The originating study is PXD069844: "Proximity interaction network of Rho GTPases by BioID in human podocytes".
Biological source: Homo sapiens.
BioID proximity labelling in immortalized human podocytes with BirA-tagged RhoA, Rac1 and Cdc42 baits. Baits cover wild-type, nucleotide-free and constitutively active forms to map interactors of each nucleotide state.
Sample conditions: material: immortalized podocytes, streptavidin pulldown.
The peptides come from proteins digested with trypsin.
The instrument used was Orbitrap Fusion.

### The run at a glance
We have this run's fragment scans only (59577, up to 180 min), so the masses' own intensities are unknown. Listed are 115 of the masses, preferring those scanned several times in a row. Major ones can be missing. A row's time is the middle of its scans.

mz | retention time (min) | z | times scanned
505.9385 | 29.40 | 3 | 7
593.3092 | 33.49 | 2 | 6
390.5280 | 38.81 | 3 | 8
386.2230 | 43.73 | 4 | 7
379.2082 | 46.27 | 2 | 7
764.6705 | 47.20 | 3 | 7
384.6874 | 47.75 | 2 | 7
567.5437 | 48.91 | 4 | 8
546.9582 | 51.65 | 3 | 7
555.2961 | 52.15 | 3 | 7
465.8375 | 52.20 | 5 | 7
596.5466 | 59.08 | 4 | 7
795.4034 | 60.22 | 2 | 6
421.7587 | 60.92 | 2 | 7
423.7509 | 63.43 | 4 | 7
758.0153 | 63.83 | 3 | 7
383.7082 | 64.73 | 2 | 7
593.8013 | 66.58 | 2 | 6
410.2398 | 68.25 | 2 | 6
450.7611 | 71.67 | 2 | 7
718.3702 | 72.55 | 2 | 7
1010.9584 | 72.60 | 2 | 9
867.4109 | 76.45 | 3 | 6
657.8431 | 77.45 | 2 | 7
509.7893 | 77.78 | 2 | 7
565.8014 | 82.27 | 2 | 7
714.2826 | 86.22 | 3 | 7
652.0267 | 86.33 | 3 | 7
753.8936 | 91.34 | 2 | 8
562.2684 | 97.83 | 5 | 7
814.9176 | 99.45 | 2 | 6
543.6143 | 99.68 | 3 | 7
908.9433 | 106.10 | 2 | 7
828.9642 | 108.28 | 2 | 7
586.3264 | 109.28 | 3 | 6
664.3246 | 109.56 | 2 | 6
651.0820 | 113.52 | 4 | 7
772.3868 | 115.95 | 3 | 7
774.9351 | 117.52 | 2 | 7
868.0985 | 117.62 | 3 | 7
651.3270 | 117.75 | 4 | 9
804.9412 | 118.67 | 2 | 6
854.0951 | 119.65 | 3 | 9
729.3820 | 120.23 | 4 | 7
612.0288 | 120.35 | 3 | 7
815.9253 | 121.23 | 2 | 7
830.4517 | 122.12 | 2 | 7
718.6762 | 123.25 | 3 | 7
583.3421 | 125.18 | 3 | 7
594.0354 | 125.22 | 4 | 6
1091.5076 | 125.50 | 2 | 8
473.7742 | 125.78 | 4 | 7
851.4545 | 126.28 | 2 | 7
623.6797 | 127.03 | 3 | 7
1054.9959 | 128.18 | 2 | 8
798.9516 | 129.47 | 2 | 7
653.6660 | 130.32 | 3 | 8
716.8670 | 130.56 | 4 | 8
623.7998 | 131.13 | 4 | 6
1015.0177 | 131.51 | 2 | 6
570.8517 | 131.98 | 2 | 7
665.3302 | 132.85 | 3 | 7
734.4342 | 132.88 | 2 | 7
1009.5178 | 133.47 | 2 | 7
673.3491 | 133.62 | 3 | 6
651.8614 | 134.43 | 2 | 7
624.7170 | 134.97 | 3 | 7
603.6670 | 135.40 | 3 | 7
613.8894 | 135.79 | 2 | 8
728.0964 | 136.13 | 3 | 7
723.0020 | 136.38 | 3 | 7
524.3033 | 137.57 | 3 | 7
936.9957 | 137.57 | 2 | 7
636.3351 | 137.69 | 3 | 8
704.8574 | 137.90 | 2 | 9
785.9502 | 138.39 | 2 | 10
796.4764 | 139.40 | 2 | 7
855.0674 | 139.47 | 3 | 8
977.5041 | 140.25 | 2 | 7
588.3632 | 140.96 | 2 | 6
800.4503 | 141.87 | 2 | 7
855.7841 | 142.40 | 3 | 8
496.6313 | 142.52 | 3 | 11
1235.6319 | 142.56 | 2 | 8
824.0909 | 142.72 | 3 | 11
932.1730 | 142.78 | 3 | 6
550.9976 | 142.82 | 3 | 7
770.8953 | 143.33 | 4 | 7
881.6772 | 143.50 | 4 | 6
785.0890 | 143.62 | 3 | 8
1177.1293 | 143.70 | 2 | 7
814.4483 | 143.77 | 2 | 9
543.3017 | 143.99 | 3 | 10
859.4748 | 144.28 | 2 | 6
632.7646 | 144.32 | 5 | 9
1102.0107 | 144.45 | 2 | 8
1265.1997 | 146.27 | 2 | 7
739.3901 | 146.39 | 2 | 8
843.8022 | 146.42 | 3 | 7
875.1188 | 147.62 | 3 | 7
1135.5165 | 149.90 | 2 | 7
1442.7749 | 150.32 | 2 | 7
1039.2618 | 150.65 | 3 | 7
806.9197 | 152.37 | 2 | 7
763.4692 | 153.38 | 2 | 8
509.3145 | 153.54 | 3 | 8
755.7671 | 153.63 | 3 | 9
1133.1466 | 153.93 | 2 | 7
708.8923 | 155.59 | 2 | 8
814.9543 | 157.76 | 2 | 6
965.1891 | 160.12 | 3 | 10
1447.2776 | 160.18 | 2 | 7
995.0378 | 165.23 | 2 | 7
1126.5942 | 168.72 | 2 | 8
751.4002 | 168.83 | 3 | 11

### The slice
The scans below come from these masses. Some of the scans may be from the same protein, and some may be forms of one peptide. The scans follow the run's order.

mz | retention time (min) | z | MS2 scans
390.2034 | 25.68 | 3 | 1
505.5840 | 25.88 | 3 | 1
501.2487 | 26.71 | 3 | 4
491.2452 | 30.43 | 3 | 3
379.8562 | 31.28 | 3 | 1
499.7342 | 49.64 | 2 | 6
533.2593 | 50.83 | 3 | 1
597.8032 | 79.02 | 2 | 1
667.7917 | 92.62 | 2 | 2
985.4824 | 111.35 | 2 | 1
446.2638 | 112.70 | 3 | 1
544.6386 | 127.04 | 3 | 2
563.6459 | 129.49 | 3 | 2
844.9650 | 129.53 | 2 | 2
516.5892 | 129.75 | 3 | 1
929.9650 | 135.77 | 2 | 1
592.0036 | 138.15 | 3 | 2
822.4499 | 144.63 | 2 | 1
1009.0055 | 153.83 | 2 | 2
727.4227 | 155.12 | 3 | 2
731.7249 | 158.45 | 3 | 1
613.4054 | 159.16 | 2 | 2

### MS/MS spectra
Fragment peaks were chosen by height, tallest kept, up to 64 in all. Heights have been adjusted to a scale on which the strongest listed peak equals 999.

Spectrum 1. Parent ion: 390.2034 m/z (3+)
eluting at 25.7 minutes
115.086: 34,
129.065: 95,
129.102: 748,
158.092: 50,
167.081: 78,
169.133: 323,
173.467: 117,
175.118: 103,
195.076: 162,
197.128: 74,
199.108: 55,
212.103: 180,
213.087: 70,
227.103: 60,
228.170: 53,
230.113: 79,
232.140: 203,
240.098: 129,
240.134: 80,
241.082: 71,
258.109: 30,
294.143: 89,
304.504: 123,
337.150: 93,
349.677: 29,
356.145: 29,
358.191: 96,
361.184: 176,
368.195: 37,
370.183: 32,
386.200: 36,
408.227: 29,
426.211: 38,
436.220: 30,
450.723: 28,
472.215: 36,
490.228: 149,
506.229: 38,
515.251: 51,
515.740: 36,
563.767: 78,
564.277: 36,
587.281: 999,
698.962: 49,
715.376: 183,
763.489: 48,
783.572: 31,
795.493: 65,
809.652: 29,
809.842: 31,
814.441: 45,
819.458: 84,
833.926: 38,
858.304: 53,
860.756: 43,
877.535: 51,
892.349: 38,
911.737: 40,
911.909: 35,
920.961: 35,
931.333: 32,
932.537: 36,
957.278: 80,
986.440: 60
Interpretation: QEPVKPEEGR [0.99]
From: Transforming protein RhoA (RHOA, P61586)
Ion assignments:
115.086: 34 "unassigned",
129.065: 95 "unassigned",
129.102: 748 "unassigned",
158.092: 50 "y1-17",
167.081: 78 "unassigned",
169.133: 323 "int(PV-28)",
173.467: 117 "unassigned",
175.118: 103 "y1",
195.076: 162 "unassigned",
197.128: 74 "int(PV)",
199.108: 55 "int(EP-28)",
212.103: 180 "unassigned",
213.087: 70 "unassigned",
227.103: 60 "int(EP)",
228.170: 53 "int(VK)",
230.113: 79 "a2",
232.140: 203 "y2",
240.098: 129 "b2-18",
240.134: 80 "unassigned",
241.082: 71 "b2-17",
258.109: 30 "b2",
294.143: 89 "y5(2+)",
304.504: 123 "y8(3+)",
337.150: 93 "b3-18",
349.677: 29 "y6-17(2+)",
356.145: 29 "int(PEE)",
358.191: 96 "y6(2+)",
361.184: 176 "y3",
368.195: 37 "unassigned",
370.183: 32 "unassigned",
386.200: 36 "unassigned",
408.227: 29 "unassigned",
426.211: 38 "unassigned",
436.220: 30 "b4-18",
450.723: 28 "unassigned",
472.215: 36 "y4-18",
490.228: 149 "y4",
506.229: 38 "unassigned",
515.251: 51 "unassigned",
515.740: 36 "unassigned",
563.767: 78 "unassigned",
564.277: 36 "unassigned",
587.281: 999 "y5",
698.962: 49 "unassigned",
715.376: 183 "y6",
763.489: 48 "unassigned",
783.572: 31 "unassigned",
795.493: 65 "unassigned",
809.652: 29 "unassigned",
809.842: 31 "unassigned",
814.441: 45 "y7",
819.458: 84 "unassigned",
833.926: 38 "unassigned",
858.304: 53 "unassigned",
860.756: 43 "unassigned",
877.535: 51 "unassigned",
892.349: 38 "unassigned",
911.737: 40 "unassigned",
911.909: 35 "unassigned",
920.961: 35 "unassigned",
931.333: 32 "unassigned",
932.537: 36 "unassigned",
957.278: 80 "unassigned",
986.440: 60 "unassigned"

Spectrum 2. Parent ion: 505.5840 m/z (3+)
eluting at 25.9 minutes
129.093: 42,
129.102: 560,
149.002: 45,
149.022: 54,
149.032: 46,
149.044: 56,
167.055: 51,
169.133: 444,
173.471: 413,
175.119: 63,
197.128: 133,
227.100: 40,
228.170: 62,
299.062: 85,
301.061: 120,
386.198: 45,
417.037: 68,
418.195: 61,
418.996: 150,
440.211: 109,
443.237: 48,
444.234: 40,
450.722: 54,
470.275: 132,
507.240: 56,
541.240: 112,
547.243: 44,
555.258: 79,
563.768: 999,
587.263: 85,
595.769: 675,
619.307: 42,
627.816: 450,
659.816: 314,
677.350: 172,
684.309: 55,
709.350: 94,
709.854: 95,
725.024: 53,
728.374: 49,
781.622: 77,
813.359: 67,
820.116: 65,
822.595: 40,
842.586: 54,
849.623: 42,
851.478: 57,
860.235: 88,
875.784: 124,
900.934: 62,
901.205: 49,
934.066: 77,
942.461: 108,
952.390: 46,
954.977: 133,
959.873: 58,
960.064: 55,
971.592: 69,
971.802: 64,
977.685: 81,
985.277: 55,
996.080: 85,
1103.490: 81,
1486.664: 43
Interpretation: PVKPEEGRDM(ox)ANR [0.99]
From: Transforming protein RhoA (RHOA, P61586)
Ion assignments:
129.093: 42 "unassigned",
129.102: 560 "unassigned",
149.002: 45 "unassigned",
149.022: 54 "unassigned",
149.032: 46 "unassigned",
149.044: 56 "unassigned",
167.055: 51 "unassigned",
169.133: 444 "a2",
173.471: 413 "unassigned",
175.119: 63 "y1",
197.128: 133 "b2",
227.100: 40 "unassigned",
228.170: 62 "unassigned",
299.062: 85 "unassigned",
301.061: 120 "unassigned",
386.198: 45 "y7-64(2+)",
417.037: 68 "unassigned",
418.195: 61 "y7(2+)",
418.996: 150 "unassigned",
440.211: 109 "y11(3+)",
443.237: 48 "y4-64",
444.234: 40 "unassigned",
450.722: 54 "unassigned",
470.275: 132 "unassigned",
507.240: 56 "y4",
541.240: 112 "unassigned",
547.243: 44 "y9(2+)",
555.258: 79 "unassigned",
563.768: 999 "y10-64(2+)",
587.263: 85 "y10-17(2+)",
595.769: 675 "y10(2+)",
619.307: 42 "unassigned",
627.816: 450 "y11-64(2+)",
659.816: 314 "y11(2+)",
677.350: 172 "y12-64(2+)",
684.309: 55 "unassigned",
709.350: 94 "y12(2+)",
709.854: 95 "y12(2+)+i",
725.024: 53 "unassigned",
728.374: 49 "unassigned",
781.622: 77 "unassigned",
813.359: 67 "unassigned",
820.116: 65 "unassigned",
822.595: 40 "unassigned",
842.586: 54 "unassigned",
849.623: 42 "unassigned",
851.478: 57 "unassigned",
860.235: 88 "unassigned",
875.784: 124 "unassigned",
900.934: 62 "unassigned",
901.205: 49 "unassigned",
934.066: 77 "unassigned",
942.461: 108 "unassigned",
952.390: 46 "unassigned",
954.977: 133 "unassigned",
959.873: 58 "unassigned",
960.064: 55 "unassigned",
971.592: 69 "unassigned",
971.802: 64 "unassigned",
977.685: 81 "unassigned",
985.277: 55 "unassigned",
996.080: 85 "unassigned",
1103.490: 81 "unassigned",
1486.664: 43 "unassigned"

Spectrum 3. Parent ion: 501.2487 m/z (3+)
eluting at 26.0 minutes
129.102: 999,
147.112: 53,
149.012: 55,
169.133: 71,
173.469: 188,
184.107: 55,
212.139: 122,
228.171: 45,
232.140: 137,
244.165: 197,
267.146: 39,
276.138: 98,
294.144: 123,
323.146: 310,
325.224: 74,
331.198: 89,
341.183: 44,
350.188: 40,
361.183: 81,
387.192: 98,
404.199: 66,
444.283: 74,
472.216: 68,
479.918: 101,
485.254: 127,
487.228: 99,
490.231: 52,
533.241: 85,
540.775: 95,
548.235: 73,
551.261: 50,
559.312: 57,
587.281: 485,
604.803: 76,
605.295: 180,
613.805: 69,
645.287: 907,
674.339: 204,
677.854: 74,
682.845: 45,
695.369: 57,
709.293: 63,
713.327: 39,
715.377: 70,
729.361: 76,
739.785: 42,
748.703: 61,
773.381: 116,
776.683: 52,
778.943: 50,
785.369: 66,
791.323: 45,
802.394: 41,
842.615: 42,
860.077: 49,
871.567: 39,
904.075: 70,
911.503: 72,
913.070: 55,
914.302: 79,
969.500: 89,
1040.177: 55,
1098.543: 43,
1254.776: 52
Against scan 1, this peptide measures about 333.14 Da heavier. Shared peaks include scan 1's y2, y3, y4, y5 and y5(2+).
Interpretation: M(ox)KQEPVK(cm)PEEGR [0.70] / something unlisted [0.30]
From: Transforming protein RhoA (RHOA, P61586), if the peptide is right
Ion assignments:
129.102: 999 "unassigned",
147.112: 53 "unassigned",
149.012: 55 "unassigned",
169.133: 71 "unassigned",
173.469: 188 "unassigned",
184.107: 55 "unassigned",
212.139: 122 "b2-64",
228.171: 45 "unassigned",
232.140: 137 "y2",
244.165: 197 "unassigned",
267.146: 39 "unassigned",
276.138: 98 "b2",
294.144: 123 "y5(2+)",
323.146: 310 "unassigned",
325.224: 74 "unassigned",
331.198: 89 "unassigned",
341.183: 44 "unassigned",
350.188: 40 "unassigned",
361.183: 81 "y3",
387.192: 98 "y6(2+)",
404.199: 66 "b3",
444.283: 74 "unassigned",
472.216: 68 "y4-18",
479.918: 101 "precursor-64(3+)",
485.254: 127 "y8(2+)",
487.228: 99 "unassigned",
490.231: 52 "y4",
533.241: 85 "b4",
540.775: 95 "y9-18(2+)",
548.235: 73 "unassigned",
551.261: 50 "unassigned",
559.312: 57 "unassigned",
587.281: 485 "y5",
604.803: 76 "y10-18(2+)",
605.295: 180 "y10-17(2+)",
613.805: 69 "y10(2+)",
645.287: 907 "unassigned",
674.339: 204 "unassigned",
677.854: 74 "y11(2+)",
682.845: 45 "unassigned",
695.369: 57 "unassigned",
709.293: 63 "unassigned",
713.327: 39 "unassigned",
715.377: 70 "unassigned",
729.361: 76 "b6",
739.785: 42 "unassigned",
748.703: 61 "unassigned",
773.381: 116 "y6",
776.683: 52 "unassigned",
778.943: 50 "unassigned",
785.369: 66 "unassigned",
791.323: 45 "unassigned",
802.394: 41 "unassigned",
842.615: 42 "unassigned",
860.077: 49 "unassigned",
871.567: 39 "unassigned",
904.075: 70 "unassigned",
911.503: 72 "unassigned",
913.070: 55 "unassigned",
914.302: 79 "unassigned",
969.500: 89 "y8",
1040.177: 55 "unassigned",
1098.543: 43 "y9",
1254.776: 52 "unassigned"

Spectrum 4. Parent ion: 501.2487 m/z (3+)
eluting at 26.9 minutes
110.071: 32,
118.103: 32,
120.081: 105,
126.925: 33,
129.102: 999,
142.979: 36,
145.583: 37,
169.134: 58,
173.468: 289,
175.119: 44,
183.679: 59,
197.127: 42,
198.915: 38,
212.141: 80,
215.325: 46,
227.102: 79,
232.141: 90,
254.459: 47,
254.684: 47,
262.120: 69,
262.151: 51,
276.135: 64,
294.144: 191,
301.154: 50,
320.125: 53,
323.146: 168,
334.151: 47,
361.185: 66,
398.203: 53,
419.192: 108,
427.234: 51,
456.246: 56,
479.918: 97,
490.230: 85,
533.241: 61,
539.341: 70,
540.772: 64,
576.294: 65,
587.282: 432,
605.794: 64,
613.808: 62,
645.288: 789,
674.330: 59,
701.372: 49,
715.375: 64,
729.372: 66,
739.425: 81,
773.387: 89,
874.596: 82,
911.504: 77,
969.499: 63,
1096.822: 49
Compared with scan 1, this peptide measures about 333.14 Da heavier. Recurring here: that scan's y1, y2, y3, y4, y5 and y5(2+).
Interpretation: M(ox)KQEPVK(cm)PEEGR [0.70] / something unlisted [0.30]
From: Transforming protein RhoA (RHOA, P61586), if the peptide is right
Ion assignments:
110.071: 32 "unassigned",
118.103: 32 "unassigned",
120.081: 105 "unassigned",
126.925: 33 "unassigned",
129.102: 999 "unassigned",
142.979: 36 "unassigned",
145.583: 37 "unassigned",
169.134: 58 "unassigned",
173.468: 289 "unassigned",
175.119: 44 "y1",
183.679: 59 "unassigned",
197.127: 42 "unassigned",
198.915: 38 "unassigned",
212.141: 80 "b2-64",
215.325: 46 "unassigned",
227.102: 79 "unassigned",
232.141: 90 "y2",
254.459: 47 "unassigned",
254.684: 47 "unassigned",
262.120: 69 "unassigned",
262.151: 51 "unassigned",
276.135: 64 "b2",
294.144: 191 "y5(2+)",
301.154: 50 "unassigned",
320.125: 53 "unassigned",
323.146: 168 "unassigned",
334.151: 47 "unassigned",
361.185: 66 "y3",
398.203: 53 "unassigned",
419.192: 108 "unassigned",
427.234: 51 "unassigned",
456.246: 56 "unassigned",
479.918: 97 "precursor-64(3+)",
490.230: 85 "y4",
533.241: 61 "b4",
539.341: 70 "unassigned",
540.772: 64 "y9-18(2+)",
576.294: 65 "unassigned",
587.282: 432 "y5",
605.794: 64 "unassigned",
613.808: 62 "y10(2+)",
645.288: 789 "unassigned",
674.330: 59 "unassigned",
701.372: 49 "a6",
715.375: 64 "unassigned",
729.372: 66 "b6",
739.425: 81 "unassigned",
773.387: 89 "y6",
874.596: 82 "unassigned",
911.504: 77 "unassigned",
969.499: 63 "y8",
1096.822: 49 "unassigned"

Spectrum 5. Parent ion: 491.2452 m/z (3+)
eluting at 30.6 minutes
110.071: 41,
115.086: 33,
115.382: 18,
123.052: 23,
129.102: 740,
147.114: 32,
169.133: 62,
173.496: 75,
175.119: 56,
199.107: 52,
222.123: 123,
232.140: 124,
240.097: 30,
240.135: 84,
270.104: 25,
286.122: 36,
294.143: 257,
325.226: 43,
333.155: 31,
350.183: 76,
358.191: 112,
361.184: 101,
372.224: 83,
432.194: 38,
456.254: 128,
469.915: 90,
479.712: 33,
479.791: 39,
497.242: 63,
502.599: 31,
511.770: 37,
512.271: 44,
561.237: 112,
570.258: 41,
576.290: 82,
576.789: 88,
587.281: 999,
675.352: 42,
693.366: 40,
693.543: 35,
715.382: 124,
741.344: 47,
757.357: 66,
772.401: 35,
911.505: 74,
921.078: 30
Compared with scan 1, this peptide measures about 303.13 Da heavier. Recurring here: scan 1's y1, y2, y3, y5, y5(2+), y6 and y6(2+). Moved by the same mass: scan 1's b2 to 561.24 (b4 here).
Interpretation: (fo)-M(ox)KQEPVKPEEGR [0.90]
From: Transforming protein RhoA (RHOA, P61586)
Ion assignments:
110.071: 41 "unassigned",
115.086: 33 "unassigned",
115.382: 18 "unassigned",
123.052: 23 "unassigned",
129.102: 740 "unassigned",
147.114: 32 "unassigned",
169.133: 62 "unassigned",
173.496: 75 "unassigned",
175.119: 56 "y1",
199.107: 52 "unassigned",
222.123: 123 "unassigned",
232.140: 124 "y2",
240.097: 30 "unassigned",
240.135: 84 "b2-64",
270.104: 25 "unassigned",
286.122: 36 "b2-18",
294.143: 257 "y5(2+)",
325.226: 43 "int(PVK)",
333.155: 31 "unassigned",
350.183: 76 "unassigned",
358.191: 112 "y6(2+)",
361.184: 101 "y3",
372.224: 83 "unassigned",
432.194: 38 "b3",
456.254: 128 "y8(2+)",
469.915: 90 "precursor-64(3+)",
479.712: 33 "unassigned",
479.791: 39 "unassigned",
497.242: 63 "unassigned",
502.599: 31 "unassigned",
511.770: 37 "y9-18(2+)",
512.271: 44 "y9-18(2+)+i",
561.237: 112 "b4",
570.258: 41 "y5-17",
576.290: 82 "y10-17(2+)",
576.789: 88 "y10-17(2+)+i",
587.281: 999 "y5",
675.352: 42 "unassigned",
693.366: 40 "unassigned",
693.543: 35 "unassigned",
715.382: 124 "y6",
741.344: 47 "unassigned",
757.357: 66 "b6",
772.401: 35 "unassigned",
911.505: 74 "y8",
921.078: 30 "unassigned"

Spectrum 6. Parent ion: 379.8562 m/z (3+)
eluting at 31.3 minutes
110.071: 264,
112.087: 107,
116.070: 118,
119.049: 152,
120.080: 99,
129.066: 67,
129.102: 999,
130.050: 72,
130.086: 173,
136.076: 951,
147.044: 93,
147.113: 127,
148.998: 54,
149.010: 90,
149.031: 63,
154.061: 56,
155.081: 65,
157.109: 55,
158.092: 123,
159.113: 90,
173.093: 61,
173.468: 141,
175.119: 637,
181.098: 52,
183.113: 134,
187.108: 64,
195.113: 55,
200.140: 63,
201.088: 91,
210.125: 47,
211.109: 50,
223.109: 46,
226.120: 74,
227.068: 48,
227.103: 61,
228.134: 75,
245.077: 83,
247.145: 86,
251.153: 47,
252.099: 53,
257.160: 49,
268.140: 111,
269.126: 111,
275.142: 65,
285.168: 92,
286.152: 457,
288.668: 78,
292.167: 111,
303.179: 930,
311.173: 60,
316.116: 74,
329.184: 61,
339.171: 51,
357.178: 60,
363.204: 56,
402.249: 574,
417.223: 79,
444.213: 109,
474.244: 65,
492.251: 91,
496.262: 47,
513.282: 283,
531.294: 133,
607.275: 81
Interpretation: YKAEDEVQR [0.99]
From: Heat shock 70 kDa protein 1A (HSPA1A, P0DMV8) (or a close relative)
Ion assignments:
110.071: 264 "unassigned",
112.087: 107 "imm R-17",
116.070: 118 "unassigned",
119.049: 152 "unassigned",
120.080: 99 "unassigned",
129.066: 67 "unassigned",
129.102: 999 "unassigned",
130.050: 72 "unassigned",
130.086: 173 "unassigned",
136.076: 951 "imm Y",
147.044: 93 "unassigned",
147.113: 127 "unassigned",
148.998: 54 "unassigned",
149.010: 90 "unassigned",
149.031: 63 "unassigned",
154.061: 56 "unassigned",
155.081: 65 "unassigned",
157.109: 55 "y1-18",
158.092: 123 "y1-17",
159.113: 90 "unassigned",
173.093: 61 "int(AE-28)",
173.468: 141 "unassigned",
175.119: 637 "y1",
181.098: 52 "unassigned",
183.113: 134 "unassigned",
187.108: 64 "unassigned",
195.113: 55 "unassigned",
200.140: 63 "int(KA)",
201.088: 91 "int(AE)",
210.125: 47 "unassigned",
211.109: 50 "unassigned",
223.109: 46 "unassigned",
226.120: 74 "unassigned",
227.068: 48 "int(ED-18)",
227.103: 61 "unassigned",
228.134: 75 "int(VQ)",
245.077: 83 "int(ED)",
247.145: 86 "unassigned",
251.153: 47 "unassigned",
252.099: 53 "unassigned",
257.160: 49 "unassigned",
268.140: 111 "unassigned",
269.126: 111 "unassigned",
275.142: 65 "b2-17",
285.168: 92 "y2-18",
286.152: 457 "y2-17",
288.668: 78 "unassigned",
292.167: 111 "b2",
303.179: 930 "y2",
311.173: 60 "int(KAE-18)",
316.116: 74 "int(AED)",
329.184: 61 "int(KAE)",
339.171: 51 "unassigned",
357.178: 60 "int(EVQ)",
363.204: 56 "b3",
402.249: 574 "y3",
417.223: 79 "unassigned",
444.213: 109 "int(KAED)",
474.244: 65 "unassigned",
492.251: 91 "b4",
496.262: 47 "unassigned",
513.282: 283 "y4-18",
531.294: 133 "y4",
607.275: 81 "b5"

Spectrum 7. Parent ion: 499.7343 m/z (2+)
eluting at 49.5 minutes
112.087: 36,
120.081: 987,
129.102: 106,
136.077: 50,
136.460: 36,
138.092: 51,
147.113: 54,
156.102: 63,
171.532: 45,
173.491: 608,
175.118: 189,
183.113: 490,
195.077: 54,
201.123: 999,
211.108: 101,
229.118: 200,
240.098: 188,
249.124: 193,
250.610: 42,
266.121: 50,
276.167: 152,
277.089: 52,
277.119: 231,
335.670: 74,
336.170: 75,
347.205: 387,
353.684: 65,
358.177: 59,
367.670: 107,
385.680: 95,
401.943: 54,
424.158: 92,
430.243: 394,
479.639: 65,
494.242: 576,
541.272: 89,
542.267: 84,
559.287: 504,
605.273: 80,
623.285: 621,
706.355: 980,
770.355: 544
Interpretation: EVFEM(ox)ATR [0.99]
From: Transforming protein RhoA (RHOA, P61586) (or a close relative)
Ion assignments:
112.087: 36 "imm R-17",
120.081: 987 "imm F",
129.102: 106 "unassigned",
136.077: 50 "unassigned",
136.460: 36 "unassigned",
138.092: 51 "unassigned",
147.113: 54 "unassigned",
156.102: 63 "unassigned",
171.532: 45 "unassigned",
173.491: 608 "unassigned",
175.118: 189 "y1",
183.113: 490 "unassigned",
195.077: 54 "unassigned",
201.123: 999 "a2",
211.108: 101 "b2-18",
229.118: 200 "b2",
240.098: 188 "unassigned",
249.124: 193 "int(FE-28)",
250.610: 42 "unassigned",
266.121: 50 "unassigned",
276.167: 152 "y2",
277.089: 52 "int(EM(ox))",
277.119: 231 "int(FE)",
335.670: 74 "unassigned",
336.170: 75 "unassigned",
347.205: 387 "y3",
353.684: 65 "unassigned",
358.177: 59 "b3-18",
367.670: 107 "unassigned",
385.680: 95 "y6(2+)",
401.943: 54 "unassigned",
424.158: 92 "int(FEM(ox))",
430.243: 394 "y4-64",
479.639: 65 "unassigned",
494.242: 576 "y4",
541.272: 89 "unassigned",
542.267: 84 "unassigned",
559.287: 504 "y5-64",
605.273: 80 "y5-18",
623.285: 621 "y5",
706.355: 980 "y6-64",
770.355: 544 "y6"

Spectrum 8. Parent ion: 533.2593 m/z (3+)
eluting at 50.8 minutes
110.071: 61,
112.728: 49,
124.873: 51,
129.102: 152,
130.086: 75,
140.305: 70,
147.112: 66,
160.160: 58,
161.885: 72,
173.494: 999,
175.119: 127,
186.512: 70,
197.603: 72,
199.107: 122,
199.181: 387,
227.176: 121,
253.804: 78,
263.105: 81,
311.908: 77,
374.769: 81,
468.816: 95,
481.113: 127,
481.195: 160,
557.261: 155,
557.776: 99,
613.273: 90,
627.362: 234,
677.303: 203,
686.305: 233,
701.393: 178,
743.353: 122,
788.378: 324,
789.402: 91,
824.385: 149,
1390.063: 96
Interpretation: IIEESTHC(cm)GPQAVR [0.90]
From: DNA-directed RNA polymerase I subunit RPA1 (POLR1A, O95602)
Ion assignments:
110.071: 61 "imm H",
112.728: 49 "unassigned",
124.873: 51 "unassigned",
129.102: 152 "unassigned",
130.086: 75 "unassigned",
140.305: 70 "unassigned",
147.112: 66 "unassigned",
160.160: 58 "unassigned",
161.885: 72 "unassigned",
173.494: 999 "unassigned",
175.119: 127 "y1",
186.512: 70 "unassigned",
197.603: 72 "unassigned",
199.107: 122 "unassigned",
199.181: 387 "a2",
227.176: 121 "b2",
253.804: 78 "unassigned",
263.105: 81 "unassigned",
311.908: 77 "unassigned",
374.769: 81 "unassigned",
468.816: 95 "unassigned",
481.113: 127 "unassigned",
481.195: 160 "unassigned",
557.261: 155 "y10(2+)",
557.776: 99 "unassigned",
613.273: 90 "y11-17(2+)",
627.362: 234 "y6",
677.303: 203 "y12-18(2+)",
686.305: 233 "y12(2+)",
701.393: 178 "unassigned",
743.353: 122 "unassigned",
788.378: 324 "y7",
789.402: 91 "unassigned",
824.385: 149 "unassigned",
1390.063: 96 "unassigned"

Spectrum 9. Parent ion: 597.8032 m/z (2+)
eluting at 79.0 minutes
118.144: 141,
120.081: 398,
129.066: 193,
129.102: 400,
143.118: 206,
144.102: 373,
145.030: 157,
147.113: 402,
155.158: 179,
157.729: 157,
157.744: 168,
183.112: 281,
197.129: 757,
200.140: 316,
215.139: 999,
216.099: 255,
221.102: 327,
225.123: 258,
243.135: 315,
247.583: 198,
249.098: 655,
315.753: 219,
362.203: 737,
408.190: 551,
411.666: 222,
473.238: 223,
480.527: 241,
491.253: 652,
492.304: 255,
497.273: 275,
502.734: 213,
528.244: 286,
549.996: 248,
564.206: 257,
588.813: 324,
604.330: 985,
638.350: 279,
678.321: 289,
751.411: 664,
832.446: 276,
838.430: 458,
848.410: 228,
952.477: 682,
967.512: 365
Interpretation: ELNSFLESQK [0.99]
From: Serine/threonine-protein kinase TAO1 (TAOK1, Q7L7X3)
Ion assignments:
118.144: 141 "unassigned",
120.081: 398 "imm F",
129.066: 193 "unassigned",
129.102: 400 "y1-18",
143.118: 206 "unassigned",
144.102: 373 "unassigned",
145.030: 157 "unassigned",
147.113: 402 "y1",
155.158: 179 "unassigned",
157.729: 157 "unassigned",
157.744: 168 "unassigned",
183.112: 281 "unassigned",
197.129: 757 "unassigned",
200.140: 316 "unassigned",
215.139: 999 "a2",
216.099: 255 "int(SQ)",
221.102: 327 "unassigned",
225.123: 258 "b2-18",
243.135: 315 "b2",
247.583: 198 "unassigned",
249.098: 655 "unassigned",
315.753: 219 "unassigned",
362.203: 737 "y3",
408.190: 551 "unassigned",
411.666: 222 "unassigned",
473.238: 223 "y4-18",
480.527: 241 "unassigned",
491.253: 652 "y4",
492.304: 255 "unassigned",
497.273: 275 "unassigned",
502.734: 213 "unassigned",
528.244: 286 "unassigned",
549.996: 248 "unassigned",
564.206: 257 "unassigned",
588.813: 324 "unassigned",
604.330: 985 "y5",
638.350: 279 "unassigned",
678.321: 289 "unassigned",
751.411: 664 "y6",
832.446: 276 "unassigned",
838.430: 458 "y7",
848.410: 228 "unassigned",
952.477: 682 "y8",
967.512: 365 "unassigned"

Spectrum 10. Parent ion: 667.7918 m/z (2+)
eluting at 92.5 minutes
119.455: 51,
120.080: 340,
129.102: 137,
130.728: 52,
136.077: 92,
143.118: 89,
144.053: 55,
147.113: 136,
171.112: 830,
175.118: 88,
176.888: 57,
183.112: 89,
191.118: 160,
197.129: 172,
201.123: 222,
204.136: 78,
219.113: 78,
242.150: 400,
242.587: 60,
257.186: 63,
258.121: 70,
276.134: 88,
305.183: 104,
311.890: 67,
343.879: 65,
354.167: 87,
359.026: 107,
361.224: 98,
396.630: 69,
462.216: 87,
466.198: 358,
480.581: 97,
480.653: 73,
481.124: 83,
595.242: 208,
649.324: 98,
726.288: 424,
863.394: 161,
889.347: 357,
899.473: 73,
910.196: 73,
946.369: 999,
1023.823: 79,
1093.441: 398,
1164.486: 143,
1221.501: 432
Interpretation: IGAFGYMEC(cm)SAK [0.99]
From: Transforming protein RhoA (RHOA, P61586)
Ion assignments:
119.455: 51 "unassigned",
120.080: 340 "imm F",
129.102: 137 "y1-18",
130.728: 52 "unassigned",
136.077: 92 "imm Y",
143.118: 89 "a2",
144.053: 55 "unassigned",
147.113: 136 "y1",
171.112: 830 "b2",
175.118: 88 "unassigned",
176.888: 57 "unassigned",
183.112: 89 "unassigned",
191.118: 160 "int(AF-28)",
197.129: 172 "unassigned",
201.123: 222 "y2-17",
204.136: 78 "unassigned",
219.113: 78 "int(AF)",
242.150: 400 "b3",
242.587: 60 "unassigned",
257.186: 63 "unassigned",
258.121: 70 "unassigned",
276.134: 88 "int(GAF)",
305.183: 104 "y3",
311.890: 67 "unassigned",
343.879: 65 "unassigned",
354.167: 87 "unassigned",
359.026: 107 "unassigned",
361.224: 98 "unassigned",
396.630: 69 "unassigned",
462.216: 87 "unassigned",
466.198: 358 "y4",
480.581: 97 "unassigned",
480.653: 73 "unassigned",
481.124: 83 "unassigned",
595.242: 208 "y5",
649.324: 98 "unassigned",
726.288: 424 "y6",
863.394: 161 "unassigned",
889.347: 357 "y7",
899.473: 73 "unassigned",
910.196: 73 "unassigned",
946.369: 999 "y8",
1023.823: 79 "unassigned",
1093.441: 398 "y9",
1164.486: 143 "y10",
1221.501: 432 "y11"

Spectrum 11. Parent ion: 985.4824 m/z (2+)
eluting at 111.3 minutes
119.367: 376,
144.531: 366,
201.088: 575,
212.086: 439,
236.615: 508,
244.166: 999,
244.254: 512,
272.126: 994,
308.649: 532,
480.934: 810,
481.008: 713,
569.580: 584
Interpretation: AEAYVLAC(cm)TDQQYLVPK [0.60] / something unlisted [0.40]
From: DNA-directed RNA polymerase I subunit RPA1 (POLR1A, O95602), if the peptide is right
Ion assignments:
119.367: 376 "unassigned",
144.531: 366 "unassigned",
201.088: 575 "b2",
212.086: 439 "unassigned",
236.615: 508 "unassigned",
244.166: 999 "y2",
244.254: 512 "unassigned",
272.126: 994 "b3",
308.649: 532 "unassigned",
480.934: 810 "unassigned",
481.008: 713 "unassigned",
569.580: 584 "unassigned"

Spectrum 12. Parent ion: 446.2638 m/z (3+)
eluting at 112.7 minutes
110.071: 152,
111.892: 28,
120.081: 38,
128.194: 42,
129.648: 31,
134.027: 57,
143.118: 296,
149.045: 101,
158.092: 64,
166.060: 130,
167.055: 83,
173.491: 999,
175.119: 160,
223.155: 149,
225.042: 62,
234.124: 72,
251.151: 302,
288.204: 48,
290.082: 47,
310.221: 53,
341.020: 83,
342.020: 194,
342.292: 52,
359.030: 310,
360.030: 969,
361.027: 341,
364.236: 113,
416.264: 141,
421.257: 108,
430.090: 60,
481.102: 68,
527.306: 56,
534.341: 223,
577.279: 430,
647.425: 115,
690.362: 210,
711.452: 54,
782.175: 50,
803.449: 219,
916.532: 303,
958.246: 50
Interpretation: AVIHLLLC(cm)QLR [0.99]
From: DNA-directed RNA polymerase I subunit RPA1 (POLR1A, O95602)
Ion assignments:
110.071: 152 "imm H",
111.892: 28 "unassigned",
120.081: 38 "unassigned",
128.194: 42 "unassigned",
129.648: 31 "unassigned",
134.027: 57 "unassigned",
143.118: 296 "a2",
149.045: 101 "unassigned",
158.092: 64 "y1-17",
166.060: 130 "unassigned",
167.055: 83 "unassigned",
173.491: 999 "unassigned",
175.119: 160 "y1",
223.155: 149 "unassigned",
225.042: 62 "unassigned",
234.124: 72 "unassigned",
251.151: 302 "unassigned",
288.204: 48 "y2",
290.082: 47 "unassigned",
310.221: 53 "unassigned",
341.020: 83 "unassigned",
342.020: 194 "unassigned",
342.292: 52 "unassigned",
359.030: 310 "unassigned",
360.030: 969 "unassigned",
361.027: 341 "unassigned",
364.236: 113 "int(IHL)",
416.264: 141 "y3",
421.257: 108 "b4",
430.090: 60 "unassigned",
481.102: 68 "unassigned",
527.306: 56 "unassigned",
534.341: 223 "b5",
577.279: 430 "y4",
647.425: 115 "b6",
690.362: 210 "y5",
711.452: 54 "unassigned",
782.175: 50 "unassigned",
803.449: 219 "y6",
916.532: 303 "y7",
958.246: 50 "unassigned"

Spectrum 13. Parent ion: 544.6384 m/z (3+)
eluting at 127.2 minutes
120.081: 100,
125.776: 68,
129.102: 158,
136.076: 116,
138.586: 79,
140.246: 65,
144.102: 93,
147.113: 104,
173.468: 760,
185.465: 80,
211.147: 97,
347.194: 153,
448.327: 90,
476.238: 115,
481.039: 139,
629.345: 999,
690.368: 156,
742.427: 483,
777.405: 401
Interpretation: RIPFDLLSTLEAEK [0.99]
From: Rho GTPase-activating protein 5 (ARHGAP5, Q13017)
Ion assignments:
120.081: 100 "imm F",
125.776: 68 "unassigned",
129.102: 158 "y1-18",
136.076: 116 "unassigned",
138.586: 79 "unassigned",
140.246: 65 "unassigned",
144.102: 93 "unassigned",
147.113: 104 "y1",
173.468: 760 "unassigned",
185.465: 80 "unassigned",
211.147: 97 "int(IP)",
347.194: 153 "y3",
448.327: 90 "unassigned",
476.238: 115 "y4",
481.039: 139 "unassigned",
629.345: 999 "b5",
690.368: 156 "y6",
742.427: 483 "b6",
777.405: 401 "y7"

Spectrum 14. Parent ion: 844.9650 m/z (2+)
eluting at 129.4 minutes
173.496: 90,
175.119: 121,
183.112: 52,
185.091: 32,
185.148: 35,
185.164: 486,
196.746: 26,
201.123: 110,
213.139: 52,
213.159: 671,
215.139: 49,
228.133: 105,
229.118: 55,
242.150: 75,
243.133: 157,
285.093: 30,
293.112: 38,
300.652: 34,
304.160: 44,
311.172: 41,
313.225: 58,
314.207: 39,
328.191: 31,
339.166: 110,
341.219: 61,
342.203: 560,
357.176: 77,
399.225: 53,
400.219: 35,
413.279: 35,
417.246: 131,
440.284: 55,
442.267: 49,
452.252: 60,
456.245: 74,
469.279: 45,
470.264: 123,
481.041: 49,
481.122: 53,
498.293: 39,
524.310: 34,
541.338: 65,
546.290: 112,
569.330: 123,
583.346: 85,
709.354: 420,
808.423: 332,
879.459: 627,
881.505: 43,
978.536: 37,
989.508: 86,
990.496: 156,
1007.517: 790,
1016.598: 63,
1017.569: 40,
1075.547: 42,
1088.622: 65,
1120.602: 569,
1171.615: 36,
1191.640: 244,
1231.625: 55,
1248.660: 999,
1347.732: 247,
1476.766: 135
Interpretation: VLEVGALQAVYELER [0.99]
From: DNA-directed RNA polymerase I subunit RPA1 (POLR1A, O95602)
Ion assignments:
173.496: 90 "unassigned",
175.119: 121 "y1",
183.112: 52 "unassigned",
185.091: 32 "unassigned",
185.148: 35 "unassigned",
185.164: 486 "a2",
196.746: 26 "unassigned",
201.123: 110 "int(EV-28)",
213.139: 52 "unassigned",
213.159: 671 "b2",
215.139: 49 "int(LE-28)",
228.133: 105 "int(VGA)",
229.118: 55 "int(EV)",
242.150: 75 "int(LQ)",
243.133: 157 "int(LE)",
285.093: 30 "unassigned",
293.112: 38 "int(YE)",
300.652: 34 "unassigned",
304.160: 44 "y2",
311.172: 41 "unassigned",
313.225: 58 "unassigned",
314.207: 39 "a3",
328.191: 31 "unassigned",
339.166: 110 "unassigned",
341.219: 61 "int(VGAL)",
342.203: 560 "b3",
357.176: 77 "int(EVGA)",
399.225: 53 "int(LEVG)",
400.219: 35 "y3-17",
413.279: 35 "unassigned",
417.246: 131 "y3",
440.284: 55 "unassigned",
442.267: 49 "unassigned",
452.252: 60 "unassigned",
456.245: 74 "unassigned",
469.279: 45 "unassigned",
470.264: 123 "unassigned",
481.041: 49 "unassigned",
481.122: 53 "unassigned",
498.293: 39 "b5",
524.310: 34 "unassigned",
541.338: 65 "a6",
546.290: 112 "y4",
569.330: 123 "b6",
583.346: 85 "unassigned",
709.354: 420 "y5",
808.423: 332 "y6",
879.459: 627 "y7",
881.505: 43 "b9",
978.536: 37 "unassigned",
989.508: 86 "y8-18",
990.496: 156 "y8-17",
1007.517: 790 "y8",
1016.598: 63 "unassigned",
1017.569: 40 "unassigned",
1075.547: 42 "unassigned",
1088.622: 65 "unassigned",
1120.602: 569 "y9",
1171.615: 36 "unassigned",
1191.640: 244 "y10",
1231.625: 55 "y11-17",
1248.660: 999 "y11",
1347.732: 247 "y12",
1476.766: 135 "y13"

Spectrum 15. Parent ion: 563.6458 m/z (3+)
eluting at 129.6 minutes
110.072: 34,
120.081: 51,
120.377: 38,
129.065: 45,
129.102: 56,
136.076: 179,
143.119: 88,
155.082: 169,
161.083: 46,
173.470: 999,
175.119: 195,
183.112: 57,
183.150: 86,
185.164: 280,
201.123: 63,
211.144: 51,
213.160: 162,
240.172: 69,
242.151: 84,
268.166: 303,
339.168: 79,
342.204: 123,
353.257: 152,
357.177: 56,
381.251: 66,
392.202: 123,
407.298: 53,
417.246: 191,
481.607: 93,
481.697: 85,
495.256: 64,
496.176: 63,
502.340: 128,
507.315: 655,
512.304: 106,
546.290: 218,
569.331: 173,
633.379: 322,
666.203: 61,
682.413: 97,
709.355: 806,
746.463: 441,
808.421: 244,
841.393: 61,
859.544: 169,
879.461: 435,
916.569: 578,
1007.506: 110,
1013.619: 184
Same neutral mass as scan 14, at another charge and at about the same time. Shared peaks include scan 14's b6, y1, y3, y4, y5, y6, y7 and y8.
Interpretation: VLEVGALQAVYELER [0.99]
From: DNA-directed RNA polymerase I subunit RPA1 (POLR1A, O95602)
Ion assignments:
110.072: 34 "unassigned",
120.081: 51 "unassigned",
120.377: 38 "unassigned",
129.065: 45 "unassigned",
129.102: 56 "unassigned",
136.076: 179 "imm Y",
143.119: 88 "unassigned",
155.082: 169 "unassigned",
161.083: 46 "unassigned",
173.470: 999 "unassigned",
175.119: 195 "y1",
183.112: 57 "unassigned",
183.150: 86 "unassigned",
185.164: 280 "a2",
201.123: 63 "unassigned",
211.144: 51 "unassigned",
213.160: 162 "b2",
240.172: 69 "unassigned",
242.151: 84 "int(GAL)",
268.166: 303 "unassigned",
339.168: 79 "unassigned",
342.204: 123 "b3",
353.257: 152 "unassigned",
357.177: 56 "int(EVGA)",
381.251: 66 "unassigned",
392.202: 123 "unassigned",
407.298: 53 "unassigned",
417.246: 191 "y3",
481.607: 93 "unassigned",
481.697: 85 "unassigned",
495.256: 64 "y8-18(2+)",
496.176: 63 "unassigned",
502.340: 128 "unassigned",
507.315: 655 "unassigned",
512.304: 106 "unassigned",
546.290: 218 "y4",
569.331: 173 "b6",
633.379: 322 "unassigned",
666.203: 61 "unassigned",
682.413: 97 "b7",
709.355: 806 "y5",
746.463: 441 "unassigned",
808.421: 244 "y6",
841.393: 61 "unassigned",
859.544: 169 "unassigned",
879.461: 435 "y7",
916.569: 578 "unassigned",
1007.506: 110 "y8",
1013.619: 184 "unassigned"

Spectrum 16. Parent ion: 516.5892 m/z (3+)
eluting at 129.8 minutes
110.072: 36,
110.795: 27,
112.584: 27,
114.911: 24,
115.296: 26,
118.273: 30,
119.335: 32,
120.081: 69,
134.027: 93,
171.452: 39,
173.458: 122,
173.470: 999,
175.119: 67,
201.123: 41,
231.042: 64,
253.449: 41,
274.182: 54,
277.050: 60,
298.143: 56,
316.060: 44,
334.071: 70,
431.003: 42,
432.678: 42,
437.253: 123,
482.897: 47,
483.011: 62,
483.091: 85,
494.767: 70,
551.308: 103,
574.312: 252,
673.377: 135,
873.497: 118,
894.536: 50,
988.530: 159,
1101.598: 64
Interpretation: C(cm)DGLIDSLVHYVR [0.99]
From: Plakophilin-2 (PKP2, Q99959)
Ion assignments:
110.072: 36 "imm H",
110.795: 27 "unassigned",
112.584: 27 "unassigned",
114.911: 24 "unassigned",
115.296: 26 "unassigned",
118.273: 30 "unassigned",
119.335: 32 "unassigned",
120.081: 69 "unassigned",
134.027: 93 "a1",
171.452: 39 "unassigned",
173.458: 122 "unassigned",
173.470: 999 "unassigned",
175.119: 67 "y1",
201.123: 41 "int(SL)",
231.042: 64 "unassigned",
253.449: 41 "unassigned",
274.182: 54 "unassigned",
277.050: 60 "b2",
298.143: 56 "unassigned",
316.060: 44 "b3-18",
334.071: 70 "b3",
431.003: 42 "unassigned",
432.678: 42 "unassigned",
437.253: 123 "y3",
482.897: 47 "unassigned",
483.011: 62 "unassigned",
483.091: 85 "unassigned",
494.767: 70 "y8(2+)",
551.308: 103 "y9(2+)",
574.312: 252 "y4",
673.377: 135 "y5",
873.497: 118 "y7",
894.536: 50 "unassigned",
988.530: 159 "y8",
1101.598: 64 "y9"

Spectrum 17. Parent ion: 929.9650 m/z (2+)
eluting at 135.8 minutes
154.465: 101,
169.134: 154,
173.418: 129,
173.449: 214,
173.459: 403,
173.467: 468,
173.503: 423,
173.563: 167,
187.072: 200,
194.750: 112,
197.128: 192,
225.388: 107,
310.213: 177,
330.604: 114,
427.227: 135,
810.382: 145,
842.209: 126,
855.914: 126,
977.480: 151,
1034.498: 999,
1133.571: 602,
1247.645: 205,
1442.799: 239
Interpretation: GEETPVIVGSALC(cm)ALEGR [0.60] / something unlisted [0.40]
From: Elongation factor Tu, mitochondrial (TUFM, P49411), if the peptide is right
Ion assignments:
154.465: 101 "unassigned",
169.134: 154 "unassigned",
173.418: 129 "unassigned",
173.449: 214 "unassigned",
173.459: 403 "unassigned",
173.467: 468 "unassigned",
173.503: 423 "unassigned",
173.563: 167 "unassigned",
187.072: 200 "b2",
194.750: 112 "unassigned",
197.128: 192 "unassigned",
225.388: 107 "unassigned",
310.213: 177 "int(PVI)",
330.604: 114 "unassigned",
427.227: 135 "unassigned",
810.382: 145 "unassigned",
842.209: 126 "unassigned",
855.914: 126 "unassigned",
977.480: 151 "y9",
1034.498: 999 "y10",
1133.571: 602 "y11",
1247.645: 205 "unassigned",
1442.799: 239 "unassigned"

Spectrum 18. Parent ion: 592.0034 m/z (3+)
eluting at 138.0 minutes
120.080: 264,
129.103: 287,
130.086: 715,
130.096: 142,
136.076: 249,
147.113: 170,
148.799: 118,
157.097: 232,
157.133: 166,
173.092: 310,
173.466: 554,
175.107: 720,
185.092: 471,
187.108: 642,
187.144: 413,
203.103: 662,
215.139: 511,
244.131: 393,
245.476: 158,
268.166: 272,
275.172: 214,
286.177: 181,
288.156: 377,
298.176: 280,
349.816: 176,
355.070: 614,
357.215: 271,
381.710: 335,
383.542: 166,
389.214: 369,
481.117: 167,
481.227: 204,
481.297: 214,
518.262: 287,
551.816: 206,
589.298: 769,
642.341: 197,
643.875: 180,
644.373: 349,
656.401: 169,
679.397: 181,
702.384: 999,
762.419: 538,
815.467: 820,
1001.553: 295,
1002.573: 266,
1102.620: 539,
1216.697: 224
Interpretation: TTLTAAITK(cm)ILAEGGGAK [0.75] / something unlisted [0.25]
From: Elongation factor Tu, mitochondrial (TUFM, P49411), if the peptide is right
Ion assignments:
120.080: 264 "unassigned",
129.103: 287 "y1-18",
130.086: 715 "y1-17",
130.096: 142 "unassigned",
136.076: 249 "unassigned",
147.113: 170 "y1",
148.799: 118 "unassigned",
157.097: 232 "unassigned",
157.133: 166 "unassigned",
173.092: 310 "int(TA)",
173.466: 554 "unassigned",
175.107: 720 "a2",
185.092: 471 "b2-18",
187.108: 642 "unassigned",
187.144: 413 "int(TL-28)",
203.103: 662 "b2",
215.139: 511 "int(TL)",
244.131: 393 "int(TAA)",
245.476: 158 "unassigned",
268.166: 272 "int(LTA-18)",
275.172: 214 "y3",
286.177: 181 "int(LTA)",
288.156: 377 "int(TK(cm))",
298.176: 280 "b3-18",
349.816: 176 "unassigned",
355.070: 614 "unassigned",
357.215: 271 "int(LTAA)",
381.710: 335 "unassigned",
383.542: 166 "unassigned",
389.214: 369 "y5",
481.117: 167 "unassigned",
481.227: 204 "unassigned",
481.297: 214 "unassigned",
518.262: 287 "y6",
551.816: 206 "y11(2+)",
589.298: 769 "y7",
642.341: 197 "unassigned",
643.875: 180 "y13(2+)",
644.373: 349 "unassigned",
656.401: 169 "unassigned",
679.397: 181 "y14(2+)",
702.384: 999 "y8",
762.419: 538 "unassigned",
815.467: 820 "y9",
1001.553: 295 "y10",
1002.573: 266 "unassigned",
1102.620: 539 "y11",
1216.697: 224 "unassigned"

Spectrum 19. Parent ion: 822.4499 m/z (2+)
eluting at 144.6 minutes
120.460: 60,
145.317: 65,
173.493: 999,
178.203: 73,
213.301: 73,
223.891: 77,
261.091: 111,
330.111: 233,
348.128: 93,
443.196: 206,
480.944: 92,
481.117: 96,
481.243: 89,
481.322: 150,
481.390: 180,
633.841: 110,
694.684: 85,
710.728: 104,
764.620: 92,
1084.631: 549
Interpretation: C(cm)VSLVPGVTLDLIEK [0.60] / something unlisted [0.40]
From: Regulatory-associated protein of mTOR (RPTOR, Q8N122), if the peptide is right
Ion assignments:
120.460: 60 "unassigned",
145.317: 65 "unassigned",
173.493: 999 "unassigned",
178.203: 73 "unassigned",
213.301: 73 "unassigned",
223.891: 77 "unassigned",
261.091: 111 "b2",
330.111: 233 "b3-18",
348.128: 93 "b3",
443.196: 206 "b4-18",
480.944: 92 "unassigned",
481.117: 96 "unassigned",
481.243: 89 "unassigned",
481.322: 150 "unassigned",
481.390: 180 "unassigned",
633.841: 110 "unassigned",
694.684: 85 "unassigned",
710.728: 104 "unassigned",
764.620: 92 "unassigned",
1084.631: 549 "y10"

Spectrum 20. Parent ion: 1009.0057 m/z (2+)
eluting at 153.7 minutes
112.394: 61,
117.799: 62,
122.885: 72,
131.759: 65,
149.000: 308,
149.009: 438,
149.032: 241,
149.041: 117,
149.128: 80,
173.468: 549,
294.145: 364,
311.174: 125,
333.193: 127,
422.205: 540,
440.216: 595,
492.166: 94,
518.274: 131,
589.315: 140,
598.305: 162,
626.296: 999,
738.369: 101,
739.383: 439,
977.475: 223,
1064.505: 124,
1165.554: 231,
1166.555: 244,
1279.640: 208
Interpretation: IN(-nh3)TQWLLTSGTTEANAWK [0.65] / INTQ(-nh3)WLLTSGTTEANAWK [0.05] / something unlisted [0.30]
Too few site-determining ions to place the modification firmly.
From: Streptavidin (P22629, Streptomyces avidinii), a common contaminant, if the peptide is right
Ion assignments for the leading candidate:
112.394: 61 "unassigned",
117.799: 62 "unassigned",
122.885: 72 "unassigned",
131.759: 65 "unassigned",
149.000: 308 "unassigned",
149.009: 438 "unassigned",
149.032: 241 "unassigned",
149.041: 117 "unassigned",
149.128: 80 "unassigned",
173.468: 549 "unassigned",
294.145: 364 "b3-18",
311.174: 125 "unassigned",
333.193: 127 "y2",
422.205: 540 "b4-18",
440.216: 595 "b4",
492.166: 94 "unassigned",
518.274: 131 "y4",
589.315: 140 "y5",
598.305: 162 "a5",
626.296: 999 "b5",
738.369: 101 "unassigned",
739.383: 439 "b6",
977.475: 223 "y9",
1064.505: 124 "y10",
1165.554: 231 "y11",
1166.555: 244 "y11+i",
1279.640: 208 "unassigned"

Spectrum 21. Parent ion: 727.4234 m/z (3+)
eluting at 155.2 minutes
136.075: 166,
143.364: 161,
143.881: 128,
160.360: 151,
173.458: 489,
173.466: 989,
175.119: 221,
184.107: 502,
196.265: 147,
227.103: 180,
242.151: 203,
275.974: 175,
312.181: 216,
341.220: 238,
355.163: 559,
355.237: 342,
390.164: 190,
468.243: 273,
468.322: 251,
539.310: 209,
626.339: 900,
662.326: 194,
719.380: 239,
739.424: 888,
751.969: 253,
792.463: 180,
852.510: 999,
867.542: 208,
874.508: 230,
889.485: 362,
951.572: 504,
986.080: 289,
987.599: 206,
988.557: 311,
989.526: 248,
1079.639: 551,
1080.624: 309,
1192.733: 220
Interpretation: NPPEQLPIVLQVLLSQVHR [0.99]
From: Regulatory-associated protein of mTOR (RPTOR, Q8N122)
Ion assignments:
136.075: 166 "unassigned",
143.364: 161 "unassigned",
143.881: 128 "unassigned",
160.360: 151 "unassigned",
173.458: 489 "unassigned",
173.466: 989 "unassigned",
175.119: 221 "y1",
184.107: 502 "a2",
196.265: 147 "unassigned",
227.103: 180 "int(PE)",
242.151: 203 "int(QL)",
275.974: 175 "unassigned",
312.181: 216 "y2",
341.220: 238 "int(VLQ)",
355.163: 559 "int(PEQ)",
355.237: 342 "unassigned",
390.164: 190 "unassigned",
468.243: 273 "unassigned",
468.322: 251 "unassigned",
539.310: 209 "y4",
626.339: 900 "y5",
662.326: 194 "b6-17",
719.380: 239 "unassigned",
739.424: 888 "y6",
751.969: 253 "unassigned",
792.463: 180 "unassigned",
852.510: 999 "y7",
867.542: 208 "unassigned",
874.508: 230 "unassigned",
889.485: 362 "b8",
951.572: 504 "y8",
986.080: 289 "unassigned",
987.599: 206 "unassigned",
988.557: 311 "b9",
989.526: 248 "unassigned",
1079.639: 551 "y9",
1080.624: 309 "unassigned",
1192.733: 220 "y10"

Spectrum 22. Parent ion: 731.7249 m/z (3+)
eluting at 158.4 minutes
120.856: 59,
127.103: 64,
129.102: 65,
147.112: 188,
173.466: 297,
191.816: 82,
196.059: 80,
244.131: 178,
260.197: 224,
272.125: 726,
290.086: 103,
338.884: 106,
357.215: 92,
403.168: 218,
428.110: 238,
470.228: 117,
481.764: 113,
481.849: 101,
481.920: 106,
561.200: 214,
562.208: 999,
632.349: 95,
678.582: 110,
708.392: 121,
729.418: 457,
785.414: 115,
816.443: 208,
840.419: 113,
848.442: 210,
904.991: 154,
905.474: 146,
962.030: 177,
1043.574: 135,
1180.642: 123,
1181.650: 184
Interpretation: DGVLLC(cm)QLLHNLSPGSIDLK [0.99]
From: Guanine nucleotide exchange factor VAV2 (VAV2, P52735)
Ion assignments:
120.856: 59 "unassigned",
127.103: 64 "unassigned",
129.102: 65 "y1-18",
147.112: 188 "y1",
173.466: 297 "unassigned",
191.816: 82 "unassigned",
196.059: 80 "unassigned",
244.131: 178 "a3",
260.197: 224 "y2",
272.125: 726 "b3",
290.086: 103 "unassigned",
338.884: 106 "unassigned",
357.215: 92 "y3-18",
403.168: 218 "int(LC(cm)Q)",
428.110: 238 "unassigned",
470.228: 117 "int(PGSID)",
481.764: 113 "unassigned",
481.849: 101 "unassigned",
481.920: 106 "unassigned",
561.200: 214 "unassigned",
562.208: 999 "unassigned",
632.349: 95 "y6",
678.582: 110 "unassigned",
708.392: 121 "unassigned",
729.418: 457 "y7",
785.414: 115 "unassigned",
816.443: 208 "y8",
840.419: 113 "unassigned",
848.442: 210 "y15(2+)",
904.991: 154 "y16(2+)",
905.474: 146 "unassigned",
962.030: 177 "unassigned",
1043.574: 135 "y10",
1180.642: 123 "y11",
1181.650: 184 "unassigned"

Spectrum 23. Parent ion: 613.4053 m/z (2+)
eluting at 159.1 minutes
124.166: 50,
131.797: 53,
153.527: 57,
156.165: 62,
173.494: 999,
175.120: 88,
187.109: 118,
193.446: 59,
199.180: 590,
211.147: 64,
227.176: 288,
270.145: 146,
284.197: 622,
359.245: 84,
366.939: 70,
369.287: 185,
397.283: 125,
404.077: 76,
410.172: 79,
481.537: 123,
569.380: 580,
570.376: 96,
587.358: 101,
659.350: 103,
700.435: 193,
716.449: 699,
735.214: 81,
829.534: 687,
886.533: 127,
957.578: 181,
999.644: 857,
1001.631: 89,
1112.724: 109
Interpretation: LLGLLFPLLAR [0.99]
From: Importin-4 (IPO4, Q8TEX9)
Ion assignments:
124.166: 50 "unassigned",
131.797: 53 "unassigned",
153.527: 57 "unassigned",
156.165: 62 "unassigned",
173.494: 999 "unassigned",
175.120: 88 "y1",
187.109: 118 "unassigned",
193.446: 59 "unassigned",
199.180: 590 "a2",
211.147: 64 "int(PL)",
227.176: 288 "b2",
270.145: 146 "unassigned",
284.197: 622 "b3",
359.245: 84 "y3",
366.939: 70 "unassigned",
369.287: 185 "a4",
397.283: 125 "b4",
404.077: 76 "unassigned",
410.172: 79 "unassigned",
481.537: 123 "unassigned",
569.380: 580 "y5",
570.376: 96 "unassigned",
587.358: 101 "unassigned",
659.350: 103 "unassigned",
700.435: 193 "unassigned",
716.449: 699 "y6",
735.214: 81 "unassigned",
829.534: 687 "y7",
886.533: 127 "unassigned",
957.578: 181 "unassigned",
999.644: 857 "y9",
1001.631: 89 "unassigned",
1112.724: 109 "y10"

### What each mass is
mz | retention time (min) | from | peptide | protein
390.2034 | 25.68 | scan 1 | QEPVKPEEGR | RHOA
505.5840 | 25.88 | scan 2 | PVKPEEGRDM(ox)ANR | RHOA
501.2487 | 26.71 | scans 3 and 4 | M(ox)KQEPVK(cm)PEEGR (uncertain) | RHOA, if the peptide is right
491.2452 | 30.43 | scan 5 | (fo)-M(ox)KQEPVKPEEGR | RHOA
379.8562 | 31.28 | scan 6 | YKAEDEVQR | HSPA1A (or a close relative)
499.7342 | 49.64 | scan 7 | EVFEM(ox)ATR | RHOA (or a close relative)
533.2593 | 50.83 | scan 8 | IIEESTHC(cm)GPQAVR | POLR1A
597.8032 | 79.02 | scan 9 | ELNSFLESQK | TAOK1
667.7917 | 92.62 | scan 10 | IGAFGYMEC(cm)SAK | RHOA
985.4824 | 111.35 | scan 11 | AEAYVLAC(cm)TDQQYLVPK (uncertain) | POLR1A, if the peptide is right
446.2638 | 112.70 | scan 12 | AVIHLLLC(cm)QLR | POLR1A
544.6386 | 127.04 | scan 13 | RIPFDLLSTLEAEK | ARHGAP5
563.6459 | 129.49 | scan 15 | VLEVGALQAVYELER | POLR1A
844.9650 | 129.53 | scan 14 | VLEVGALQAVYELER | POLR1A
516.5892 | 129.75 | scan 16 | C(cm)DGLIDSLVHYVR | PKP2
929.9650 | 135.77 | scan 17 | GEETPVIVGSALC(cm)ALEGR (uncertain) | TUFM, if the peptide is right
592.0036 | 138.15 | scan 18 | TTLTAAITK(cm)ILAEGGGAK (uncertain) | TUFM, if the peptide is right
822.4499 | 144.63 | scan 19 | C(cm)VSLVPGVTLDLIEK (uncertain) | RPTOR, if the peptide is right
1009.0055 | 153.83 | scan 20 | IN(-nh3)TQWLLTSGTTEANAWK (uncertain) | Streptavidin (P22629) of Streptomyces avidinii, a contaminant, if the peptide is right
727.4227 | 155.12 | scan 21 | NPPEQLPIVLQVLLSQVHR | RPTOR
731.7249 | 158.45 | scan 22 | DGVLLC(cm)QLLHNLSPGSIDLK | VAV2
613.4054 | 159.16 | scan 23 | LLGLLFPLLAR | IPO4

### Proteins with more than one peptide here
- Scans 1, 2, 5, 7 and 10: 5 peptides of Transforming protein RhoA (RHOA, P61586). These scans cover residues 134-162 and 169-176 of its 193 residues. 1 of the peptides could also come from a close relative. Scans 3 and 4 may belong here too.
- Scans 8, 12, 14 and 15: 3 peptides of DNA-directed RNA polymerase I subunit RPA1 (POLR1A, O95602). These scans cover residues 115-140 and 815-828 of its 1720 residues. Scan 11 may belong here too.